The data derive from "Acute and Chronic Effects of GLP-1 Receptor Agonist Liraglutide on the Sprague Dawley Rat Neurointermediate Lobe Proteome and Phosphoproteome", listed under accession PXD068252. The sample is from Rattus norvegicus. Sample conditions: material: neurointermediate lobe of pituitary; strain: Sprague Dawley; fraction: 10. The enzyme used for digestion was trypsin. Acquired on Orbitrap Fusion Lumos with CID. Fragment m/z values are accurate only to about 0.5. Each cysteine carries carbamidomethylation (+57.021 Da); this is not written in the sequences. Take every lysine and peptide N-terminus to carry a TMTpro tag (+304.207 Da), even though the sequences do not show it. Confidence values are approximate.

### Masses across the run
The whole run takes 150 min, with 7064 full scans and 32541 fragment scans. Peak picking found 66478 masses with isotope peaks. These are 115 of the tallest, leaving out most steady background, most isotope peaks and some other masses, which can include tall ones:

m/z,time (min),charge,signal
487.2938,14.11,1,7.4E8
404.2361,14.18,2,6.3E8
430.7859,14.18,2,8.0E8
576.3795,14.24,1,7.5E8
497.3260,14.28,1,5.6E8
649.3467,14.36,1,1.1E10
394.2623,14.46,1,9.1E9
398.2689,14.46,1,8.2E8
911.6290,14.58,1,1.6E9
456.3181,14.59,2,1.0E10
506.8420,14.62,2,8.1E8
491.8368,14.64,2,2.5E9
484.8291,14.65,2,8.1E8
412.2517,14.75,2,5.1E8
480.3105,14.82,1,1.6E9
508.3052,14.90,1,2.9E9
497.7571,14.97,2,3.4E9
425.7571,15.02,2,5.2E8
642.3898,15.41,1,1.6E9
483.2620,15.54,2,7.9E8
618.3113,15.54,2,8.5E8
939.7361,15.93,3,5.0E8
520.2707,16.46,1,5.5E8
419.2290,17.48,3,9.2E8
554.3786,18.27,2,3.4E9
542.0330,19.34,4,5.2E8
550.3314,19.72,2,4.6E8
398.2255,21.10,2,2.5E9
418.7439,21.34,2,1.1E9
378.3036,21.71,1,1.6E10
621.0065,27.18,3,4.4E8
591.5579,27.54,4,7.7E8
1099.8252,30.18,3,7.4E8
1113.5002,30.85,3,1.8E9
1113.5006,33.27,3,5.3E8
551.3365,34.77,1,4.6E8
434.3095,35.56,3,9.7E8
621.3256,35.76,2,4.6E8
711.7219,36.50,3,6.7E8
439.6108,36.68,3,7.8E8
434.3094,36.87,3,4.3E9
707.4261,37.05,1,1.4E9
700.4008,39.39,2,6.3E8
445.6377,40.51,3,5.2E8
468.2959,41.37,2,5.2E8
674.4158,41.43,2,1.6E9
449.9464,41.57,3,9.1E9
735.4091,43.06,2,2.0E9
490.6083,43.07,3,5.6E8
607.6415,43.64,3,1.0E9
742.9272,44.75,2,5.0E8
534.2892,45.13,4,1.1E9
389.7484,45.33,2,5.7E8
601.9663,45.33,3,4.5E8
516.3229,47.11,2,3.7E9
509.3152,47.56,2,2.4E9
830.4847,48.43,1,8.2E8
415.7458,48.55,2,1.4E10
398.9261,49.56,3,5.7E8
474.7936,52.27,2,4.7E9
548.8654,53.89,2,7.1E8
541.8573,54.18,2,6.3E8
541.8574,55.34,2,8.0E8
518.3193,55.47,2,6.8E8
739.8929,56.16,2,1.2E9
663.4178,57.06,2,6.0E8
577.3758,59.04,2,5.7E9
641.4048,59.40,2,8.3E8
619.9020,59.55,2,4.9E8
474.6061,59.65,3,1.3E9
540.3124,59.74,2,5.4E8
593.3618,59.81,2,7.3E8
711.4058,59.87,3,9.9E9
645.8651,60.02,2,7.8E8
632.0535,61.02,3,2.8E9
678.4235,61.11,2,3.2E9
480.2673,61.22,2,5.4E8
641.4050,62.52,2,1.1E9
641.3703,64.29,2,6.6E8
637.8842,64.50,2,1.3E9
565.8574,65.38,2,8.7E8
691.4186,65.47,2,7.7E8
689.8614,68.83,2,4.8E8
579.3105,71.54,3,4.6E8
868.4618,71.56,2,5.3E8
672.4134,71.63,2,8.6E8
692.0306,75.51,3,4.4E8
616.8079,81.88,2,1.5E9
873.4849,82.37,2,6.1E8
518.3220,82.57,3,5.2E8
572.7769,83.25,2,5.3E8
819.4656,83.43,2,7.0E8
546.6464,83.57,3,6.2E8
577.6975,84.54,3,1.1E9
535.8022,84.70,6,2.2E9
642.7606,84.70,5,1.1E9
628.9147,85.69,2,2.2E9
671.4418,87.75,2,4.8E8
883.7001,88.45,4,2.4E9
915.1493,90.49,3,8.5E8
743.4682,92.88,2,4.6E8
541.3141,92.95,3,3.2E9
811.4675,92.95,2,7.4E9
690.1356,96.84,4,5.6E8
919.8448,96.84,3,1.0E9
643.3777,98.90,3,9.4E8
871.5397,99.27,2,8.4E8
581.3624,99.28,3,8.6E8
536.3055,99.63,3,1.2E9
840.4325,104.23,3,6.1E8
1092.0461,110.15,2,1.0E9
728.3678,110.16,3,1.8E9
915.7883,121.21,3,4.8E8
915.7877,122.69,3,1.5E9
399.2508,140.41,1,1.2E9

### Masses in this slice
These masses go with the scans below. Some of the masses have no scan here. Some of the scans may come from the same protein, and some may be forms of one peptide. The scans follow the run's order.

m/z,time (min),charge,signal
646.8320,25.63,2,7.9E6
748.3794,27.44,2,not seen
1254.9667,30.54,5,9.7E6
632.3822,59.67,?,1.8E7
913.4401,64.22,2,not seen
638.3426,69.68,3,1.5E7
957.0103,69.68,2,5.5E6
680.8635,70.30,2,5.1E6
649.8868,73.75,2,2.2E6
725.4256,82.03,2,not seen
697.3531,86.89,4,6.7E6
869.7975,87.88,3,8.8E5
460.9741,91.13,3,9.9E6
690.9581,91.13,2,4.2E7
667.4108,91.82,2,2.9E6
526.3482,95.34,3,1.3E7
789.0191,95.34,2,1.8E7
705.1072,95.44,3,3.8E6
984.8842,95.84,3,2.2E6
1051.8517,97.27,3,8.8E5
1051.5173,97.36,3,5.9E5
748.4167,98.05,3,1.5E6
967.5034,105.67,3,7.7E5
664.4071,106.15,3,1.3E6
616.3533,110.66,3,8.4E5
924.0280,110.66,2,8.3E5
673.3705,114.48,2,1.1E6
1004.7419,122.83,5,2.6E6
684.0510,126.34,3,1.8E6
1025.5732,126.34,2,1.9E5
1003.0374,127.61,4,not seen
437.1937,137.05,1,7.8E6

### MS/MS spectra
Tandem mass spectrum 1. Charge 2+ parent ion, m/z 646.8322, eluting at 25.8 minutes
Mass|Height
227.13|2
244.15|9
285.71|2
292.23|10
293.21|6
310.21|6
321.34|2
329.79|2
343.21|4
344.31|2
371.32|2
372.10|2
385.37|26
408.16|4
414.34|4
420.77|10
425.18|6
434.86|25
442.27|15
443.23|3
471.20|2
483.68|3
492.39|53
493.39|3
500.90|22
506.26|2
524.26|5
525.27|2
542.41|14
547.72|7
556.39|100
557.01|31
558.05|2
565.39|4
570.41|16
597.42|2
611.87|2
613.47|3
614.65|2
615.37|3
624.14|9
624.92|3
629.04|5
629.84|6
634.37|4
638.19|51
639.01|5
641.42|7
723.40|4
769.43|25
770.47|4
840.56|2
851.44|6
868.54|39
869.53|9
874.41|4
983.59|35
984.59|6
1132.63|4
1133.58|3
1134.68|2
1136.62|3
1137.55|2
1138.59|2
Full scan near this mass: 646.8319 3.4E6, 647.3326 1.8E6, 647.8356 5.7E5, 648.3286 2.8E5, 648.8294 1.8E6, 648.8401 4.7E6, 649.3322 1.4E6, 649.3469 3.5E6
Marked peaks:
310.21,y2
425.18,y3
524.26,y4
723.40,y6
442.27,b1
570.41,b2
641.42,b3
769.43,b4
385.37,b4++
868.54,b5
434.86,b5++
983.59,b6
492.39,b6++
556.39,b7++
292.23,y2-H2O
408.16,y3-NH3
506.26,y4-H2O
634.37,y5-H2O
414.34,a1
542.41,a2
613.47,a3
638.19,precursor-H2O++
443.23,b1 13C
525.27,y4 13C
770.47,b4 13C
869.53,b5 13C
984.59,b6 13C
Best match: HQAQVDQY
Confidence in the match: 99%
Other possibilities: none in contention
Protein: Reticulon-1 (Rtn1, Q64548)

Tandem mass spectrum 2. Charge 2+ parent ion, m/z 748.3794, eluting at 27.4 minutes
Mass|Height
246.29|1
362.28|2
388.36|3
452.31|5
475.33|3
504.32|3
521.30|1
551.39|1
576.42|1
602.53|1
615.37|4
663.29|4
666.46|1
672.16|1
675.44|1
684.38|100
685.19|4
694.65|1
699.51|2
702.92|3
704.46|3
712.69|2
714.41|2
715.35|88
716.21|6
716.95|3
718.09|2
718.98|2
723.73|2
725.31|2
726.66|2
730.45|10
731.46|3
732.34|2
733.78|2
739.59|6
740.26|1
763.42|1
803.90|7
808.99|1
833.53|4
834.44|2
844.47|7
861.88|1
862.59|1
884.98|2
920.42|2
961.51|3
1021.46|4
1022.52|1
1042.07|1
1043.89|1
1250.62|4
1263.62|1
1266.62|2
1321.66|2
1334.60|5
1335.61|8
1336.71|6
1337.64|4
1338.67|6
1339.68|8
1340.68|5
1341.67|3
Marked peaks:
663.29,y5
1021.46,y8
475.33,b2
704.46,b4
833.53,b5
961.51,b6
1250.62,b8
739.59,precursor-H2O++
834.44,b5 13C
1022.52,y8 13C
Best match: GITQEQCEAR
Confidence in the match: 90%
Other possibilities: none in contention
Protein: Lysosomal alpha-glucosidase (Gaa, Q6P7A9)

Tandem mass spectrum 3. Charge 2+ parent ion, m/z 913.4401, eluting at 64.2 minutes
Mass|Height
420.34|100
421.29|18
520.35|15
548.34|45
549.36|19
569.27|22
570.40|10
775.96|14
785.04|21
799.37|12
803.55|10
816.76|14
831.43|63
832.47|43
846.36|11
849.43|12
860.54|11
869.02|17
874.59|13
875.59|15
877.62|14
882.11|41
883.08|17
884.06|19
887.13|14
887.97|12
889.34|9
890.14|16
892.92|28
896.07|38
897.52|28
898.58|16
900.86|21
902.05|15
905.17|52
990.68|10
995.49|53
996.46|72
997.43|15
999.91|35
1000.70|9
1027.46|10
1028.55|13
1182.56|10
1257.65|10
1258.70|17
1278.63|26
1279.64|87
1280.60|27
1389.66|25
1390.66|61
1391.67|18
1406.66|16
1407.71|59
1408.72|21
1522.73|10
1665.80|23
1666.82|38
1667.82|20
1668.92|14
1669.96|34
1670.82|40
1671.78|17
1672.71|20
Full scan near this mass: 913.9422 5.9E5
Marked peaks:
569.27,y4
799.37,y6
995.49,y8
1278.63,y11
1406.66,y12
420.34,b1
548.34,b2
831.43,b5
1027.46,b7
1257.65,b9
1389.66,y12-NH3
520.35,a2
803.55,a5
421.29,b1 13C
549.36,b2 13C
570.40,y4 13C
832.47,b5 13C
Best match: DQPGEPVTEFSCR
Confidence in the match: 99%
Other possibilities: none in contention
Protein: Chondroitin sulfate proteoglycan 4 (Cspg4, Q00657)

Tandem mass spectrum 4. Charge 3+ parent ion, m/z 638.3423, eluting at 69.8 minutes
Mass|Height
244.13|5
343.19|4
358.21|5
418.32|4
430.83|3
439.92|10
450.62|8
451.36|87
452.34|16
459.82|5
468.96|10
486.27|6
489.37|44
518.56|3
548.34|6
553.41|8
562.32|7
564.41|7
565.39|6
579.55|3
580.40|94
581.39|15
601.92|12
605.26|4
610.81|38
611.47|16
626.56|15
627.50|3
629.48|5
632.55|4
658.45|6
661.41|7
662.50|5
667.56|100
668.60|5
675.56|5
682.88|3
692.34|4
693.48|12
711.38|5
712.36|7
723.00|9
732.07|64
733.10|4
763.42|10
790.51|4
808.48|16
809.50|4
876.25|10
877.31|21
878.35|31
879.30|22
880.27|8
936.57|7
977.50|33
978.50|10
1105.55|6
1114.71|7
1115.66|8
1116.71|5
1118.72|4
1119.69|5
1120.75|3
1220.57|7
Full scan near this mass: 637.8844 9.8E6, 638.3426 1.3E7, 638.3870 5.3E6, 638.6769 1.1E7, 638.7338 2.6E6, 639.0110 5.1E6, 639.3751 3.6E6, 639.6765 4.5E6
Marked peaks:
451.36,y1
580.40,y2
693.48,y3
808.48,y4
936.57,y5
468.96,y5++
518.56,y6++
611.47,y8++
548.34,b3
605.26,b4
692.34,b5
763.42,b6
878.35,b7
439.92,b7++
977.50,b8
489.37,b8++
1105.55,b9
553.41,b9++
1220.57,b10
610.81,b10++
667.56,b11++
732.07,b12++
562.32,y2-H2O
675.56,y3-H2O
790.51,y4-H2O
430.83,b7-H2O++
601.92,b10-H2O++
658.45,b11-H2O++
723.00,b12-H2O++
452.34,y1 13C
581.39,y2 13C
809.50,y4 13C
879.30,b7 13C
978.50,b8 13C
Best match: GDAGSADVQDLEK
Confidence in the match: 99%
Other possibilities: none in contention
Protein: Signal recognition particle receptor subunit beta (Q7TP24)

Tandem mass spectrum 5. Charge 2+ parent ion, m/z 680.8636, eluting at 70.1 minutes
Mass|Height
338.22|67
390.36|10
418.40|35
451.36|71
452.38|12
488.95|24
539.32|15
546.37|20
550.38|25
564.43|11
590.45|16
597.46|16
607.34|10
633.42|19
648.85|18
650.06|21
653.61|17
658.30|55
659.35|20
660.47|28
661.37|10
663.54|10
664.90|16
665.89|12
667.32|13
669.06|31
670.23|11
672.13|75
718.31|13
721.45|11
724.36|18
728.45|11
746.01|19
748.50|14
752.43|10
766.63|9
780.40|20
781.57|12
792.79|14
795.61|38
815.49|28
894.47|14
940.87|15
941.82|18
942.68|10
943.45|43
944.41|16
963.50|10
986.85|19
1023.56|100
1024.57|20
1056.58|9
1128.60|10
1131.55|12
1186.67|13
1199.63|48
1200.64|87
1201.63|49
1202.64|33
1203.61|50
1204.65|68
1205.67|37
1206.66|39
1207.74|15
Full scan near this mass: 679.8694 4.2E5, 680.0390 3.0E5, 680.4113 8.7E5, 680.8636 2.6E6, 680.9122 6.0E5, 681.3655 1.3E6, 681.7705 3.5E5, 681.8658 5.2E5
Marked peaks:
338.22,y2
728.45,y5
815.49,y6
943.45,y7
418.40,b1
546.37,b2
633.42,b3
780.40,b4
894.47,b5
1023.56,b6
1186.67,b7
390.36,a1
672.13,precursor-H2O++
781.57,b4 13C
944.41,y7 13C
1024.57,b6 13C
Best match: LQSFNEYR
Confidence in the match: 99%
Other possibilities: none in contention
Protein: Prostaglandin G/H synthase 1 (Ptgs1, Q63921)

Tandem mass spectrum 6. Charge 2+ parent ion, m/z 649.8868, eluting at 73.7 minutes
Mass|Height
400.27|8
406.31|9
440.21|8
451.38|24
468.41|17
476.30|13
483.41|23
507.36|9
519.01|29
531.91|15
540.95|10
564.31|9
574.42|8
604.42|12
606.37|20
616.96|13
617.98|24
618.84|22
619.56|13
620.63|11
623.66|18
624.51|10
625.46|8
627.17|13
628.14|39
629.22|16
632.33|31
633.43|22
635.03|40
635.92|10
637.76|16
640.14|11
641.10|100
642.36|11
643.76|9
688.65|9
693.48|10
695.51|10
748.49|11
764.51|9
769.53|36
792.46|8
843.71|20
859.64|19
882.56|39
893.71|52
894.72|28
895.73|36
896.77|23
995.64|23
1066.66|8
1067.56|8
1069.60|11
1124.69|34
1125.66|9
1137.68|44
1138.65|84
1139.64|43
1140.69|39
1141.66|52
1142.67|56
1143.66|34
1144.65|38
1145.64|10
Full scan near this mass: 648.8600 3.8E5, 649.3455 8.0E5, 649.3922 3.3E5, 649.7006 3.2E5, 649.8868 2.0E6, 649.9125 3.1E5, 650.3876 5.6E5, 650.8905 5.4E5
Marked peaks:
693.48,y5
792.46,y6
893.71,y7
406.31,b1
507.36,b2
606.37,b3
769.53,b4
882.56,b5
995.64,b6
1124.69,b7
400.27,y3-NH3
641.10,precursor-H2O++
894.72,y7 13C
1125.66,b7 13C
Best match: TTVYILER
Confidence in the match: 99%
Other possibilities: none in contention
Protein: Cysteine-rich and transmembrane domain-containing protein 1 (Cystm1, A6J308)

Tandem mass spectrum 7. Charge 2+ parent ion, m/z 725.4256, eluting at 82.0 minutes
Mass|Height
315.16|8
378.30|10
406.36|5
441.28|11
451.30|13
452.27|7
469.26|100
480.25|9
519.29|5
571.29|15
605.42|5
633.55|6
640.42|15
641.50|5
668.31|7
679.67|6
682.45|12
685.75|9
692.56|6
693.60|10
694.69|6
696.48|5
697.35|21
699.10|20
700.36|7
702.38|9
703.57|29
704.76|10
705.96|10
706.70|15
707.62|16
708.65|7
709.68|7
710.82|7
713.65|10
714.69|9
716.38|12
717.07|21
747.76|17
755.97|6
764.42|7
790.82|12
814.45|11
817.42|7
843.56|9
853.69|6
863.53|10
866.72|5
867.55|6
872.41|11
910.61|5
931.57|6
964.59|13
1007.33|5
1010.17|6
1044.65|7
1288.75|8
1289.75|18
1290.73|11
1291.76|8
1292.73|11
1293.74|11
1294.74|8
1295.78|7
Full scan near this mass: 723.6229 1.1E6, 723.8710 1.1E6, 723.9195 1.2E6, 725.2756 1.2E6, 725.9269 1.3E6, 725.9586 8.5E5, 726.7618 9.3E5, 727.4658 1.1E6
Marked peaks:
817.42,y7
931.57,y8
406.36,b1
519.29,b2
633.55,b3
764.42,b4
863.53,b5
964.59,b6
469.26,y4-NH3
668.31,y6-H2O
378.30,a1
605.42,a3
716.38,precursor-H2O++
Best match: TLNMVTPTLR
Confidence in the match: 99%
Other possibilities: none in contention
Protein: protein-tyrosine-phosphatase (Ptprm, A0A0G2K8V0)

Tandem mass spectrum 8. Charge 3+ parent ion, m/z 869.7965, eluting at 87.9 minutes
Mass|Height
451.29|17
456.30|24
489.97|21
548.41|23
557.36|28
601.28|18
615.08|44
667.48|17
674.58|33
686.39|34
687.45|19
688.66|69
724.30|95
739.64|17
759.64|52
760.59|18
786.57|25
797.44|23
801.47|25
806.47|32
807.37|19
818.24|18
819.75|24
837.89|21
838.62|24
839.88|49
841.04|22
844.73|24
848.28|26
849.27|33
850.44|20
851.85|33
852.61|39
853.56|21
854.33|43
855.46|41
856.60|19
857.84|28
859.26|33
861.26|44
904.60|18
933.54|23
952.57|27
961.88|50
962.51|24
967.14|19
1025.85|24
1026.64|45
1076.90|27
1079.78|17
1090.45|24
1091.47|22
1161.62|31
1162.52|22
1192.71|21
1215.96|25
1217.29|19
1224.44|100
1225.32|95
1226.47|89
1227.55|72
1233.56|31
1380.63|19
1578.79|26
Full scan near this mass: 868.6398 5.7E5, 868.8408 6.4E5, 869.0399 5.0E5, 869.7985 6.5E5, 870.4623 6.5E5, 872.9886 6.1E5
Marked peaks:
456.30,y4
557.36,y5
686.39,y6
801.47,y7
1090.45,y9
1161.62,y10
489.97,b3++
615.08,b5++
688.66,b6++
724.30,b7++
759.64,b8++
839.88,b9++
961.88,b11++
1025.85,b12++
1076.90,b13++
1217.29,b16++
952.57,b11-H2O++
687.45,y6 13C
1162.52,y10 13C
Best match: KLQSYFAACEDETPAIR
Confidence in the match: 99%
Other possibilities: none in contention
Protein: Pleckstrin homology domain-containing family M member 2 (Plekhm2, D4A932)

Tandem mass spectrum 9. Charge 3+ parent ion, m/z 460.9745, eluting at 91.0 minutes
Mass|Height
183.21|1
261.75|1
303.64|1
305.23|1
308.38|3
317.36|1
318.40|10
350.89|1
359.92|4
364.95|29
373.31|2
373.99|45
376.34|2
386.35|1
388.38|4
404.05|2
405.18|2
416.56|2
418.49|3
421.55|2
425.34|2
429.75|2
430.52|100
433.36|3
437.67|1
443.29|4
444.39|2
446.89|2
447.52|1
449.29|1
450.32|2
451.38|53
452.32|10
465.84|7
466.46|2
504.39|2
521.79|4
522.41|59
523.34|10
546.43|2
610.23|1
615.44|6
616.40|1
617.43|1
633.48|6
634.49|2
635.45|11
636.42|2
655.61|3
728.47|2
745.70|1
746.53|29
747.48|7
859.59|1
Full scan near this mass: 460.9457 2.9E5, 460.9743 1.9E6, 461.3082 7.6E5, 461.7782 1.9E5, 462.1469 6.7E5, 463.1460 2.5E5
Marked peaks:
451.38,y1
522.41,y2
635.45,y3
318.40,y3++
633.48,b3
746.53,b4
373.99,b4++
430.52,b5++
465.84,b6++
433.36,y1-H2O
615.44,b3-H2O
728.47,b4-H2O
364.95,b4-H2O++
421.55,b5-H2O++
452.32,y1 13C
523.34,y2 13C
616.40,b3-H2O 13C
634.49,b3 13C
636.42,y3 13C
747.48,b4 13C
Best match: LQSLLAK
Confidence in the match: 99%
Other possibilities: none in contention
Protein: Cytoplasmic dynein 1 light intermediate chain 1 (Dync1li1, Q9QXU8)

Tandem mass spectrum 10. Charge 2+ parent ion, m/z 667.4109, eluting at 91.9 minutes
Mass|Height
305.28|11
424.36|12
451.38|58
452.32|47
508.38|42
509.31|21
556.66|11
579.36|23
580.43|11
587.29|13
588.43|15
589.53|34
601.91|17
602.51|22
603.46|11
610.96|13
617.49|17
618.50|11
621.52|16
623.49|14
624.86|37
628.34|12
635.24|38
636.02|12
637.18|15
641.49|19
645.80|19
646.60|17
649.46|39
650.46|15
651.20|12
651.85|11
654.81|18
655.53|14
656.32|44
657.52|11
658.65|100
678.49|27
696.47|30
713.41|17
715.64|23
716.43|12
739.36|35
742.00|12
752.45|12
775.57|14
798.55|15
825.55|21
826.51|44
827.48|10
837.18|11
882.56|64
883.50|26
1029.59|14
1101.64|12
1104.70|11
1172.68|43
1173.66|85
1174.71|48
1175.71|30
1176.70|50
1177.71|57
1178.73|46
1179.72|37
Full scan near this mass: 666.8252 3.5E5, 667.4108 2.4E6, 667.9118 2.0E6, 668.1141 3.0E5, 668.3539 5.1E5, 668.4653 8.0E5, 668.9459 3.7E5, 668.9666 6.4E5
Marked peaks:
451.38,y1
508.38,y2
621.52,y3
678.49,y4
825.55,y5
882.56,y6
509.31,b2
656.32,b3
713.41,b4
826.51,b5
424.36,a1
628.34,a3
798.55,a5
658.65,precursor-H2O++
827.48,b5 13C
Best match: FGFGLGK
Confidence in the match: 99%
Other possibilities: none in contention
Protein: Mitochondrial carnitine/acylcarnitine carrier protein (Slc25a20, P97521)

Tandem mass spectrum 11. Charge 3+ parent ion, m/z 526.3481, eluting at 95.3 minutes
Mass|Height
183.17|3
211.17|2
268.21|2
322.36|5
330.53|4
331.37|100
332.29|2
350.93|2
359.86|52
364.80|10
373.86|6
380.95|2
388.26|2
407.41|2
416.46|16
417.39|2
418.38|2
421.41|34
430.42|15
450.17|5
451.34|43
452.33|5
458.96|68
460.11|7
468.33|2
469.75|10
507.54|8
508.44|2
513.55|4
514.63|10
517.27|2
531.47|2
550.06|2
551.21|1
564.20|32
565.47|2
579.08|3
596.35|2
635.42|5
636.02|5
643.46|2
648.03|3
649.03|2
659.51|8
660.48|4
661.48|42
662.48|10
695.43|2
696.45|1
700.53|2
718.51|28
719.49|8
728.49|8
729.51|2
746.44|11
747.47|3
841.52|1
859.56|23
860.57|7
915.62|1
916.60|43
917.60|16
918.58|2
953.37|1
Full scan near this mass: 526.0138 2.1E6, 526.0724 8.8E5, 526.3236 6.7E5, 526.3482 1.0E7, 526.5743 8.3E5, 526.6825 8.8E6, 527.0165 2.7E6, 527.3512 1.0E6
Marked peaks:
451.34,y1
661.48,y3
331.37,y3++
718.51,y4
359.86,y4++
416.46,y5++
531.47,b2
659.51,b3
746.44,b4
373.86,b4++
859.56,b5
430.42,b5++
916.60,b6
458.96,b6++
507.54,b7++
564.20,b8++
728.49,b4-H2O
364.80,b4-H2O++
421.41,b5-H2O++
452.33,y1 13C
660.48,b3 13C
662.48,y3 13C
719.49,y4 13C
747.47,b4 13C
860.57,b5 13C
917.60,b6 13C
Best match: LIQSLGPLK
Confidence in the match: 99%
Other possibilities: none in contention
Protein: inositol-1,4-bisphosphate 1-phosphatase (Inpp1, A0ABK0LV86)

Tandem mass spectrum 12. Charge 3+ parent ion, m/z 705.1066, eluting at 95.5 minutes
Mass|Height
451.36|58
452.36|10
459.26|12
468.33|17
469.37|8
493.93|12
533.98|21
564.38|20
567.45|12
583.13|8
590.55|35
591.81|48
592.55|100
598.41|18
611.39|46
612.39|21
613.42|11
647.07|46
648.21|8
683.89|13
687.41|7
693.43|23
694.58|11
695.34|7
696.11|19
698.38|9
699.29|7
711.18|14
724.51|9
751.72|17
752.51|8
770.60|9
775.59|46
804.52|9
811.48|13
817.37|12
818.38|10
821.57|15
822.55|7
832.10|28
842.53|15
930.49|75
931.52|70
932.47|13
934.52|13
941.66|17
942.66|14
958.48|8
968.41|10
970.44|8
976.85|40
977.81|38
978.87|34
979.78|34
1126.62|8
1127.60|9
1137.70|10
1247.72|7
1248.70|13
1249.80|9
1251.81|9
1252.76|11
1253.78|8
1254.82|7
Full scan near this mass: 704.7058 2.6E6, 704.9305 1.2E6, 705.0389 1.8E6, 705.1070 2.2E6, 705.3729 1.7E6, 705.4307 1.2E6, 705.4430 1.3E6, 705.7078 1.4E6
Marked peaks:
451.36,y1
564.38,y2
693.43,y3
821.57,y4
934.52,y5
533.98,b4++
590.55,b5++
647.07,b6++
711.18,b7++
775.59,b8++
832.10,b9++
804.52,y4-NH3
452.36,y1 13C
694.58,y3 13C
822.55,y4 13C
Best match: KAEELLQELK
Confidence in the match: 99%
Other possibilities: none in contention
Protein: Liprin beta 2 (Q5UDQ9)

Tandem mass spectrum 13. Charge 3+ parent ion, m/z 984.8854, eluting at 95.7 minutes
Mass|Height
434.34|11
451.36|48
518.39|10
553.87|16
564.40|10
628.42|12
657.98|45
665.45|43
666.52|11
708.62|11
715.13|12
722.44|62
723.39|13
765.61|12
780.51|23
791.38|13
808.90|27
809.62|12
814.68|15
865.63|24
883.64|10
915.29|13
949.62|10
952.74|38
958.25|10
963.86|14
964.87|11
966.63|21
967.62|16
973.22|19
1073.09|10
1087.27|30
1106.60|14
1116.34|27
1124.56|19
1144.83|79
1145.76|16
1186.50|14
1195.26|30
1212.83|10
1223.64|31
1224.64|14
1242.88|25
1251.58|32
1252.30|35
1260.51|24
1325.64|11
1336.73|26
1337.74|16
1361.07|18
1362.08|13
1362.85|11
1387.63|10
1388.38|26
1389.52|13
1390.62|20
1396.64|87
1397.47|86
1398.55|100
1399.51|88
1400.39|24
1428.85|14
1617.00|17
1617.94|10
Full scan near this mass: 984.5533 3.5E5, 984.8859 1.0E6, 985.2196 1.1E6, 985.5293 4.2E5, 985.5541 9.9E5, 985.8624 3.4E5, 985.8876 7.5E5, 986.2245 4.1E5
Marked peaks:
451.36,y1
564.40,y2
665.45,y3
780.51,y4
1212.83,y5
1428.85,y7
715.13,y7++
765.61,y8++
1617.00,y9
808.90,y9++
865.63,y10++
915.29,y11++
1116.34,y15++
1260.51,y18++
722.44,b4
966.63,b6
1124.56,b8
1223.64,b9
1336.73,b10
1087.27,b15++
1144.83,b16++
1195.26,b17++
1251.58,b18++
1106.60,b8-H2O
1242.88,b18-H2O++
434.34,b1 or y1-NH3
666.52,y3 13C
723.39,b4 13C
967.62,b6 13C
1224.64,b9 13C
1337.74,b10 13C
1617.94,y9 13C
Best match: ESSNPFSAVISTSEKDTIK
Confidence in the match: 99%
Other possibilities: none in contention
Protein: inositol-1,4-bisphosphate 1-phosphatase (Inpp1, A0ABK0LV86)

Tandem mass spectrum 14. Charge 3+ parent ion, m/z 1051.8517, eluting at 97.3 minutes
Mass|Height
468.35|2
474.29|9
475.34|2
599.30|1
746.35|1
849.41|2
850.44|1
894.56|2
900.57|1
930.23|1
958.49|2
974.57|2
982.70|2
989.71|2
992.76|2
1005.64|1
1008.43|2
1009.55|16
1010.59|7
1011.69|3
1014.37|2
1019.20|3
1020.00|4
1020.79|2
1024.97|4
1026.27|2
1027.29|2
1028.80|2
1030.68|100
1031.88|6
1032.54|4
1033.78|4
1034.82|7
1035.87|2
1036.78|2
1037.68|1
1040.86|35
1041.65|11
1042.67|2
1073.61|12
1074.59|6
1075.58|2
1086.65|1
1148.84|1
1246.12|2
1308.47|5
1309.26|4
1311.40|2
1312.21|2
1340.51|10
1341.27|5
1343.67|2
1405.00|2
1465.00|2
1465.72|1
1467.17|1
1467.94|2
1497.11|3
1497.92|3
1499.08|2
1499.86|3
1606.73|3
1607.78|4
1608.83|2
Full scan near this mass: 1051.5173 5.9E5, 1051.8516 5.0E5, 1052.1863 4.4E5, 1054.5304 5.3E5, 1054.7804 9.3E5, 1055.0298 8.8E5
Marked peaks:
474.29,y4
1040.86,y20++
468.35,b1
958.49,b5
1073.61,b6
1340.51,b22++
1606.73,y15-H2O
1607.78,y15-NH3
475.34,y4 13C
1608.83,y15-NH3 13C
Best match: YMM[+15.9949]IVDPAISSSGPAGSYRPYDEGLR via the M+1 peak
Confidence in the match: 80%
Other possibilities: YM[+15.9949]MIVDPAISSSGPAGSYRPYDEGLR via the M+1 peak (10%)
The fragments leave the site open.
Protein: Lysosomal alpha-glucosidase (Gaa, Q6P7A9)

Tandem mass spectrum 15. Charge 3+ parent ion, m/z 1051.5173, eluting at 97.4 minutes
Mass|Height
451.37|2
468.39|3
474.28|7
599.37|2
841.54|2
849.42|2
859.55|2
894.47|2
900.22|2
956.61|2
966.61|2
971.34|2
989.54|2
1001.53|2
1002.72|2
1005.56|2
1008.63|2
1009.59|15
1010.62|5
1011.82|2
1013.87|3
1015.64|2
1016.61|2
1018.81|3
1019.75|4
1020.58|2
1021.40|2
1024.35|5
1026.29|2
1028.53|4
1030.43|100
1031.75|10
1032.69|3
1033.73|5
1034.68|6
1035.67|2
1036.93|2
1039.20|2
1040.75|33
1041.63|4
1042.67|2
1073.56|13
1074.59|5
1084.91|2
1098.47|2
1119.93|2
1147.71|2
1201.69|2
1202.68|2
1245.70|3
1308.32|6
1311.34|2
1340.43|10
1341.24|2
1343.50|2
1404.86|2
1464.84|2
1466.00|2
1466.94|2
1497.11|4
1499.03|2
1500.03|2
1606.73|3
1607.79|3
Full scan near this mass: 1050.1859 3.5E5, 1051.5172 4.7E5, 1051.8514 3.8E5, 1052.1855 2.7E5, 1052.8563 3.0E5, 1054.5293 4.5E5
Marked peaks:
474.28,y4
849.42,y7
900.22,y17++
1040.75,y20++
1343.50,y25++
468.39,b1
1073.56,b6
1340.43,b22++
1606.73,y15-H2O
1031.75,y20-H2O++
Best match: YMM[+15.9949]IVDPAISSSGPAGSYRPYDEGLR
Confidence in the match: 70%
Other possibilities: YM[+15.9949]MIVDPAISSSGPAGSYRPYDEGLR (20%)
The fragments leave the site open.
Protein: Lysosomal alpha-glucosidase (Gaa, Q6P7A9)

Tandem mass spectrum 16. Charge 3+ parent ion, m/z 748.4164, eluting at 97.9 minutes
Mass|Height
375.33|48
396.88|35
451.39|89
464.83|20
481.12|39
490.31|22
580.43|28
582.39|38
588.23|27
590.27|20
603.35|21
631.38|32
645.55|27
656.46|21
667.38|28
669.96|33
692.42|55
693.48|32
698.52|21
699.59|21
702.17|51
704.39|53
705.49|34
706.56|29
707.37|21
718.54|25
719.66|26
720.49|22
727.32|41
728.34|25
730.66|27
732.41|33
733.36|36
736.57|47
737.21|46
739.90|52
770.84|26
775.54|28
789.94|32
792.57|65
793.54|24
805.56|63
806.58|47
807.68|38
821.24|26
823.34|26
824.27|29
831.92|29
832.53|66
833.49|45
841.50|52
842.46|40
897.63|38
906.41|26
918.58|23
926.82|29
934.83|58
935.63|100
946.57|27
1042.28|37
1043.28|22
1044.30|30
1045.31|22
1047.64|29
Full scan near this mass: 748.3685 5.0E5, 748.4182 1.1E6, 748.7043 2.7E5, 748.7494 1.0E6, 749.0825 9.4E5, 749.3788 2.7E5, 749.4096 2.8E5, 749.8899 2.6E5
Marked peaks:
375.33,y3
490.31,y4
603.35,y5
704.39,y6
841.50,y7
692.42,b5
805.56,b6
918.58,b7
1047.64,b8
645.55,b10++
702.17,b11++
821.24,b13++
693.48,b5 13C
Best match: SAGTALLEQNLHTLDSLR
Confidence in the match: 99%
Other possibilities: none in contention
Protein: Neurofibromin (Nf1, P97526)

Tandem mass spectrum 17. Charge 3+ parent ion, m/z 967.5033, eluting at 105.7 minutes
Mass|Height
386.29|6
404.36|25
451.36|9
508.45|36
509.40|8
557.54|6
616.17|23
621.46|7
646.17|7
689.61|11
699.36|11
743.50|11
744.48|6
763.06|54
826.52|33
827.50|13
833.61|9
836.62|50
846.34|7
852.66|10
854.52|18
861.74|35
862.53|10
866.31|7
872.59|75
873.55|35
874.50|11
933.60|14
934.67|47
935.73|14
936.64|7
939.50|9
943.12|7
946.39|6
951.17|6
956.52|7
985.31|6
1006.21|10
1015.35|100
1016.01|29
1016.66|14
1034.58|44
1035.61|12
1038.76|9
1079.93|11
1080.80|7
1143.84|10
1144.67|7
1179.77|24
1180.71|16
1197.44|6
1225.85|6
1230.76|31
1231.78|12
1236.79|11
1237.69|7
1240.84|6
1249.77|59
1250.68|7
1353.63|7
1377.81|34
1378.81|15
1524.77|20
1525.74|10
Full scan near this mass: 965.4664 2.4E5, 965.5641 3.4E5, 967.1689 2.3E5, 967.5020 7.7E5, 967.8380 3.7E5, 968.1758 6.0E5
Marked peaks:
451.36,y1
508.45,y2
621.46,y3
1353.63,y9
861.74,y13++
1015.35,y16++
1079.93,y17++
404.36,b1
743.50,b4
872.59,b5
1179.77,b8
1236.79,b9
1197.44,b19++
1225.85,b20++
852.66,y13-H2O++
1006.21,y16-H2O++
854.52,b5-H2O
1016.66,b16-H2O++
1038.76,a7
509.40,y2 13C
744.48,b4 13C
873.55,b5 13C
1180.71,b8 13C
1237.69,b9 13C
Best match: VPLEEPPLGPDVEEEDDDLGK
Confidence in the match: 99%
Other possibilities: none in contention
Protein: Anion exchange protein 3 (Slc4a3, P23348)

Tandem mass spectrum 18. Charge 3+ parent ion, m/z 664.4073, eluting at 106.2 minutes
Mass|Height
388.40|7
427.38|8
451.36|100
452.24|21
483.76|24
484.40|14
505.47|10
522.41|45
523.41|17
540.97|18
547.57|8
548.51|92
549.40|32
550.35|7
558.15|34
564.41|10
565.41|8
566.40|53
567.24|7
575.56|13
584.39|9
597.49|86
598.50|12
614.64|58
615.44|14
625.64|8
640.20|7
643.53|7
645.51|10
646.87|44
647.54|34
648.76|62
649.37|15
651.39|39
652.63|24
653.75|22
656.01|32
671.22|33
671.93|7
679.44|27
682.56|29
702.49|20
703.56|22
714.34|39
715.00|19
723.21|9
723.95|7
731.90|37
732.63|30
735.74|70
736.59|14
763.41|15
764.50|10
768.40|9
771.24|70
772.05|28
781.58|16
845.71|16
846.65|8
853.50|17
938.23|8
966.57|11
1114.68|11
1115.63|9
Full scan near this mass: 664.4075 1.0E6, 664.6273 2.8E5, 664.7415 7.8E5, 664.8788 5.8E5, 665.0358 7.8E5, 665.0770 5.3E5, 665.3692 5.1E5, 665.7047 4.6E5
Marked peaks:
451.36,y1
522.41,y2
651.39,y3
645.51,y9++
702.49,b4
1114.68,b8
558.15,b8++
614.64,b9++
671.22,b10++
735.74,b11++
771.24,b12++
781.58,b5-H2O
452.24,y1 13C
523.41,y2 13C
1115.63,b8 13C
Best match: LANVPDSILLEAK
Confidence in the match: 90%
Other possibilities: none in contention
Protein: Pogo transposable element derived with ZNF domain (Pogz, A0ABK0LDR4)

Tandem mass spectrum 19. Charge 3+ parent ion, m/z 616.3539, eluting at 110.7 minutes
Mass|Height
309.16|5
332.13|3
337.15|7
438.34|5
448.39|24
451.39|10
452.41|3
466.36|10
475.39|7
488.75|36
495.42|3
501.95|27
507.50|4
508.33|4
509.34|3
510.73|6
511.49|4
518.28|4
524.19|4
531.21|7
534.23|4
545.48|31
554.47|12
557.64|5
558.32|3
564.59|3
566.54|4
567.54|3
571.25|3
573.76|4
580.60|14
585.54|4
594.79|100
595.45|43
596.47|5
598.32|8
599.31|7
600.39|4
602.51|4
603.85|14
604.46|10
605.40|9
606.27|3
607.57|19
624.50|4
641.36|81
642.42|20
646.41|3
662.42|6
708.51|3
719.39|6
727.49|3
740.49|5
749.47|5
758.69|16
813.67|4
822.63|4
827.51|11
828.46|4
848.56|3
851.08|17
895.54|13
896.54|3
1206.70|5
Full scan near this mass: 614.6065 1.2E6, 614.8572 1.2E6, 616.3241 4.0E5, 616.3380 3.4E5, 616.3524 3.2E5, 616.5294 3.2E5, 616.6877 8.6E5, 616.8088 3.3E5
Marked peaks:
332.13,y3
641.36,y6
740.49,y7
827.51,y8
507.50,b2
848.56,b5
554.47,b8++
1206.70,b9
603.85,b9++
758.69,b12++
822.63,b13++
851.08,b14++
501.95,b7-H2O++
545.48,b8-H2O++
594.79,b9-H2O++
642.42,y6 13C
828.46,y8 13C
Best match: TTIDLTASVPLVQGQ
Confidence in the match: 90%
Other possibilities: none in contention
Protein: Pyridoxal phosphate homeostasis protein (Plpbp, A0ABK0LN13)

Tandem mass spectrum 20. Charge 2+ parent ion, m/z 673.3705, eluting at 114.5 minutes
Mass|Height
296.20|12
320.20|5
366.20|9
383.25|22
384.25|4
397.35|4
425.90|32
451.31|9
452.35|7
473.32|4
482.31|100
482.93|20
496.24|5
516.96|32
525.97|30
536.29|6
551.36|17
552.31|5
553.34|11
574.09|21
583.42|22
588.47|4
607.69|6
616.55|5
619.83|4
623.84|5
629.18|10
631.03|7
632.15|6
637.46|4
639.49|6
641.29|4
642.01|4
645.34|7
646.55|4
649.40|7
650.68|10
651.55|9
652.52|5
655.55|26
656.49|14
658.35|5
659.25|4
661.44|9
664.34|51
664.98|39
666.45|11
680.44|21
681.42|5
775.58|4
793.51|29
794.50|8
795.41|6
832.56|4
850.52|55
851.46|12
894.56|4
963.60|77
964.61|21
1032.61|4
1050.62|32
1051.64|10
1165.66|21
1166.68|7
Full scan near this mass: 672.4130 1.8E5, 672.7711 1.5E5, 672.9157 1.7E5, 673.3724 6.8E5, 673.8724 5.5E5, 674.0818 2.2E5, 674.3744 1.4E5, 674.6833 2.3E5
Marked peaks:
296.20,y2
383.25,y3
496.24,y4
553.34,y5
666.45,y6
894.56,y8
452.35,b1
551.36,b2
680.44,b3
793.51,b4
850.52,b5
963.60,b6
1050.62,b7
366.20,y3-NH3
536.29,y5-NH3
649.40,y6-NH3
775.58,b4-H2O
832.56,b5-H2O
1032.61,b7-H2O
664.34,precursor-H2O++
384.25,y3 13C
552.31,b2 13C
681.42,b3 13C
794.50,b4 13C
851.46,b5 13C
964.61,b6 13C
1051.64,b7 13C
Best match: FVELGLSNY
Confidence in the match: 99%
Other possibilities: none in contention
Protein: Aflatoxin B1 aldehyde reductase member 2 (Akr7a2, Q8CG45) (or a close relative)

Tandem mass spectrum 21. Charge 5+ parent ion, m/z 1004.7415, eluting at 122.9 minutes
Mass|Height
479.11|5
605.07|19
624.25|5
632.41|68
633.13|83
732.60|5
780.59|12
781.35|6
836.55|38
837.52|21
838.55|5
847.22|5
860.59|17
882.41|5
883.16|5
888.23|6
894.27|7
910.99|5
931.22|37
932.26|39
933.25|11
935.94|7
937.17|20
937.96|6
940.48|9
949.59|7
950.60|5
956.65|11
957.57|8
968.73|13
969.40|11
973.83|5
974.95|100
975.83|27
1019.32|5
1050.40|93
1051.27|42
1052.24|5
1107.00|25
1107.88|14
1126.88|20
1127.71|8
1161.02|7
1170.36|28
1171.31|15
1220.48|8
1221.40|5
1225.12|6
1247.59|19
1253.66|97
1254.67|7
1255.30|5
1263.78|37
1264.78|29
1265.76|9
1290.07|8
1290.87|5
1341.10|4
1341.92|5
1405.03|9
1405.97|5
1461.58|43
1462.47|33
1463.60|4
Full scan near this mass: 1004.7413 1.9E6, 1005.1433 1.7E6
Marked peaks:
956.65,y5
1263.78,y8
632.41,y8++
1050.40,y17++
1107.00,y18++
605.07,b5++
932.26,b11++
1126.88,b15++
1170.36,b16++
1290.07,b19++
1405.03,b21++
1461.58,b22++
957.57,y5 13C
1264.78,y8 13C
Best match: SQQQKPEEEAVSSSQSPAATEIPGPLGSDLVPPLPFFNK
Confidence in the match: 90%
Other possibilities: none in contention
Protein: Reticulon-1 (Rtn1, Q64548)

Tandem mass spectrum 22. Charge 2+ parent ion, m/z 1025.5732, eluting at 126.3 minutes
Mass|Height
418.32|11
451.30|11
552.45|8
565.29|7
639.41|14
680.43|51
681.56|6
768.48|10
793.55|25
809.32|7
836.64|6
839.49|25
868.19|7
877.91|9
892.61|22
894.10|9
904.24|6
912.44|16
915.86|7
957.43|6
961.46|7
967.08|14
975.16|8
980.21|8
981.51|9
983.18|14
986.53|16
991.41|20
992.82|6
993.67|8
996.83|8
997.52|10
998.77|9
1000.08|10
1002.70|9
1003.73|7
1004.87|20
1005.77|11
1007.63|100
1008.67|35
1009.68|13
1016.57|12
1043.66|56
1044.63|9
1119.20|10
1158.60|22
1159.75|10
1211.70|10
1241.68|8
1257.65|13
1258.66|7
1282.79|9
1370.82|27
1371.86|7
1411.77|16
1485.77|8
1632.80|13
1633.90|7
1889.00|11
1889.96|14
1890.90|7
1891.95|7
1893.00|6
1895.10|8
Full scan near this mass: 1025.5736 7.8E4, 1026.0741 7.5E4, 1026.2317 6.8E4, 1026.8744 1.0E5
Marked peaks:
451.30,y1
552.45,y2
639.41,y3
768.48,y4
839.49,y5
986.53,y6
1043.66,y7
1158.60,y8
1257.65,y9
1370.82,y10
1485.77,y11
1632.80,y12
418.32,b1
565.29,b2
680.43,b3
793.55,b4
892.61,b5
1007.63,b6
1211.70,b8
1282.79,b9
1411.77,b10
1016.57,precursor-H2O++
681.56,b3 13C
1008.67,b6 13C
1044.63,y7 13C
1159.75,y8 13C
1258.66,y9 13C
1371.86,y10 13C
1633.90,y12 13C
Best match: LFDLVDGFAESTK
Confidence in the match: 99%
Other possibilities: none in contention
Protein: Neurofibromin (Nf1, P97526)

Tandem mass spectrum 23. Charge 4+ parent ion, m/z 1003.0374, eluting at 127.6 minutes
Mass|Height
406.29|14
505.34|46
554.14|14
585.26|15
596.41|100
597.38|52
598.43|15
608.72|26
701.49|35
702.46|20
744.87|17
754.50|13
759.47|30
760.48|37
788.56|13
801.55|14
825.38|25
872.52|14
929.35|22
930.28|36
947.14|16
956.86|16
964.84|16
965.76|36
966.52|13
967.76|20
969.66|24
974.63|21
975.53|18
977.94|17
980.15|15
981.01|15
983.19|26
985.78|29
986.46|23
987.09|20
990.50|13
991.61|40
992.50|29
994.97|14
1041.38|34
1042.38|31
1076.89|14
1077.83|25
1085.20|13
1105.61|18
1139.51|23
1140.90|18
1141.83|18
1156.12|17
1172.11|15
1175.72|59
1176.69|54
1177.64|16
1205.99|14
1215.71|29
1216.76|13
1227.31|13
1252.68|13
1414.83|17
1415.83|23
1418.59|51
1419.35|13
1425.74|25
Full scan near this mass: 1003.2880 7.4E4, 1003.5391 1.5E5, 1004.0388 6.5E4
Marked peaks:
596.41,y5
759.47,y6
872.52,y7
1215.71,y10
1425.74,y12
1041.38,y19++
1076.89,y20++
406.29,b1
505.34,b2
701.49,b4
788.56,b5
1175.72,b9
1105.61,b20++
1156.12,b21++
991.61,b18-H2O++
760.48,a5
597.38,y5 13C
702.46,b4 13C
1176.69,b9 13C
1216.76,y10 13C
Best match: TVPVSSNDAPSGALQEAAPLTSADPLPVFLYPPVQR
Confidence in the match: 90%
Other possibilities: none in contention
Protein: Pogo transposable element derived with ZNF domain (Pogz, A0ABK0LDR4)

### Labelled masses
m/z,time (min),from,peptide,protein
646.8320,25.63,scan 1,HQAQVDQY,Rtn1
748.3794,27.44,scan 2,GITQEQCEAR,Gaa
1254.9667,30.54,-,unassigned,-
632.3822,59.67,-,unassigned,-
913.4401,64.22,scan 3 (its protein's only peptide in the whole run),DQPGEPVTEFSCR,Cspg4 (rests on one peptide)
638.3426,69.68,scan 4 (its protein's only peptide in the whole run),GDAGSADVQDLEK,Signal recognition particle receptor subunit beta (Q7TP24) (rests on one peptide)
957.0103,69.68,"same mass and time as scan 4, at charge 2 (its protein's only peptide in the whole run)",GDAGSADVQDLEK,Signal recognition particle receptor subunit beta (Q7TP24) (rests on one peptide)
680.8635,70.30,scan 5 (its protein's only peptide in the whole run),LQSFNEYR,Ptgs1 (rests on one peptide)
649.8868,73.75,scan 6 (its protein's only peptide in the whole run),TTVYILER,Cystm1 (rests on one peptide)
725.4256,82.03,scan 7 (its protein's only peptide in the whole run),TLNMVTPTLR,Ptprm (rests on one peptide)
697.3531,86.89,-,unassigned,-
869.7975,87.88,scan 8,KLQSYFAACEDETPAIR,Plekhm2
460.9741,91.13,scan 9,LQSLLAK,Dync1li1
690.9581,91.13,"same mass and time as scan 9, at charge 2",LQSLLAK,Dync1li1
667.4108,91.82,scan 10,FGFGLGK,Slc25a20
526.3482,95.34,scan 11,LIQSLGPLK,Inpp1
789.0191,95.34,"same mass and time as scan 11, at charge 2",LIQSLGPLK,Inpp1
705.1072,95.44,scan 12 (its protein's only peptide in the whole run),KAEELLQELK,Liprin beta 2 (Q5UDQ9) (rests on one peptide)
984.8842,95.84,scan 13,ESSNPFSAVISTSEKDTIK,Inpp1
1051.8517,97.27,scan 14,YMM[+15.9949]IVDPAISSSGPAGSYRPYDEGLR via the M+1 peak (site uncertain),Gaa
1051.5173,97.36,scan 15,YMM[+15.9949]IVDPAISSSGPAGSYRPYDEGLR (site uncertain),Gaa
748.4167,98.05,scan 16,SAGTALLEQNLHTLDSLR,Nf1
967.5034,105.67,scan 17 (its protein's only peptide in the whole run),VPLEEPPLGPDVEEEDDDLGK,Slc4a3 (rests on one peptide)
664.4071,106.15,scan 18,LANVPDSILLEAK,Pogz
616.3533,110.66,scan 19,TTIDLTASVPLVQGQ,Plpbp
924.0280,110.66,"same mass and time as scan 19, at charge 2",TTIDLTASVPLVQGQ,Plpbp
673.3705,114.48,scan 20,FVELGLSNY,Akr7a2 (or a close relative)
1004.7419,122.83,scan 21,SQQQKPEEEAVSSSQSPAATEIPGPLGSDLVPPLPFFNK,Rtn1
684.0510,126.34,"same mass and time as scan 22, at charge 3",LFDLVDGFAESTK,Nf1
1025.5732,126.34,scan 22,LFDLVDGFAESTK,Nf1
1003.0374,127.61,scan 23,TVPVSSNDAPSGALQEAAPLTSADPLPVFLYPPVQR,Pogz
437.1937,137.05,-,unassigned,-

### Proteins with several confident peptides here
- Scans 1 and 21: 2 peptides of Reticulon-1 (Rtn1, Q64548). These scans cover residues 549-587 and 743-750 of its 777 residues.
- Scans 2, 14 and 15: 2 peptides of Lysosomal alpha-glucosidase (Gaa, Q6P7A9). These scans cover residues 97-106 and 438-463 of its 953 residues.
- Scans 11 and 13: 2 peptides of inositol-1,4-bisphosphate 1-phosphatase (Inpp1, A0ABK0LV86). These scans cover residues 299-317 and 432-440 of its 443 residues.
- Scans 16 and 22: 2 peptides of Neurofibromin (Nf1, P97526). These scans cover residues 249-261 and 2313-2330 of its 2820 residues.
- Scans 18 and 23: 2 peptides of Pogo transposable element derived with ZNF domain (Pogz, A0ABK0LDR4). These scans cover residues 782-817 and 1266-1278 of its 1496 residues.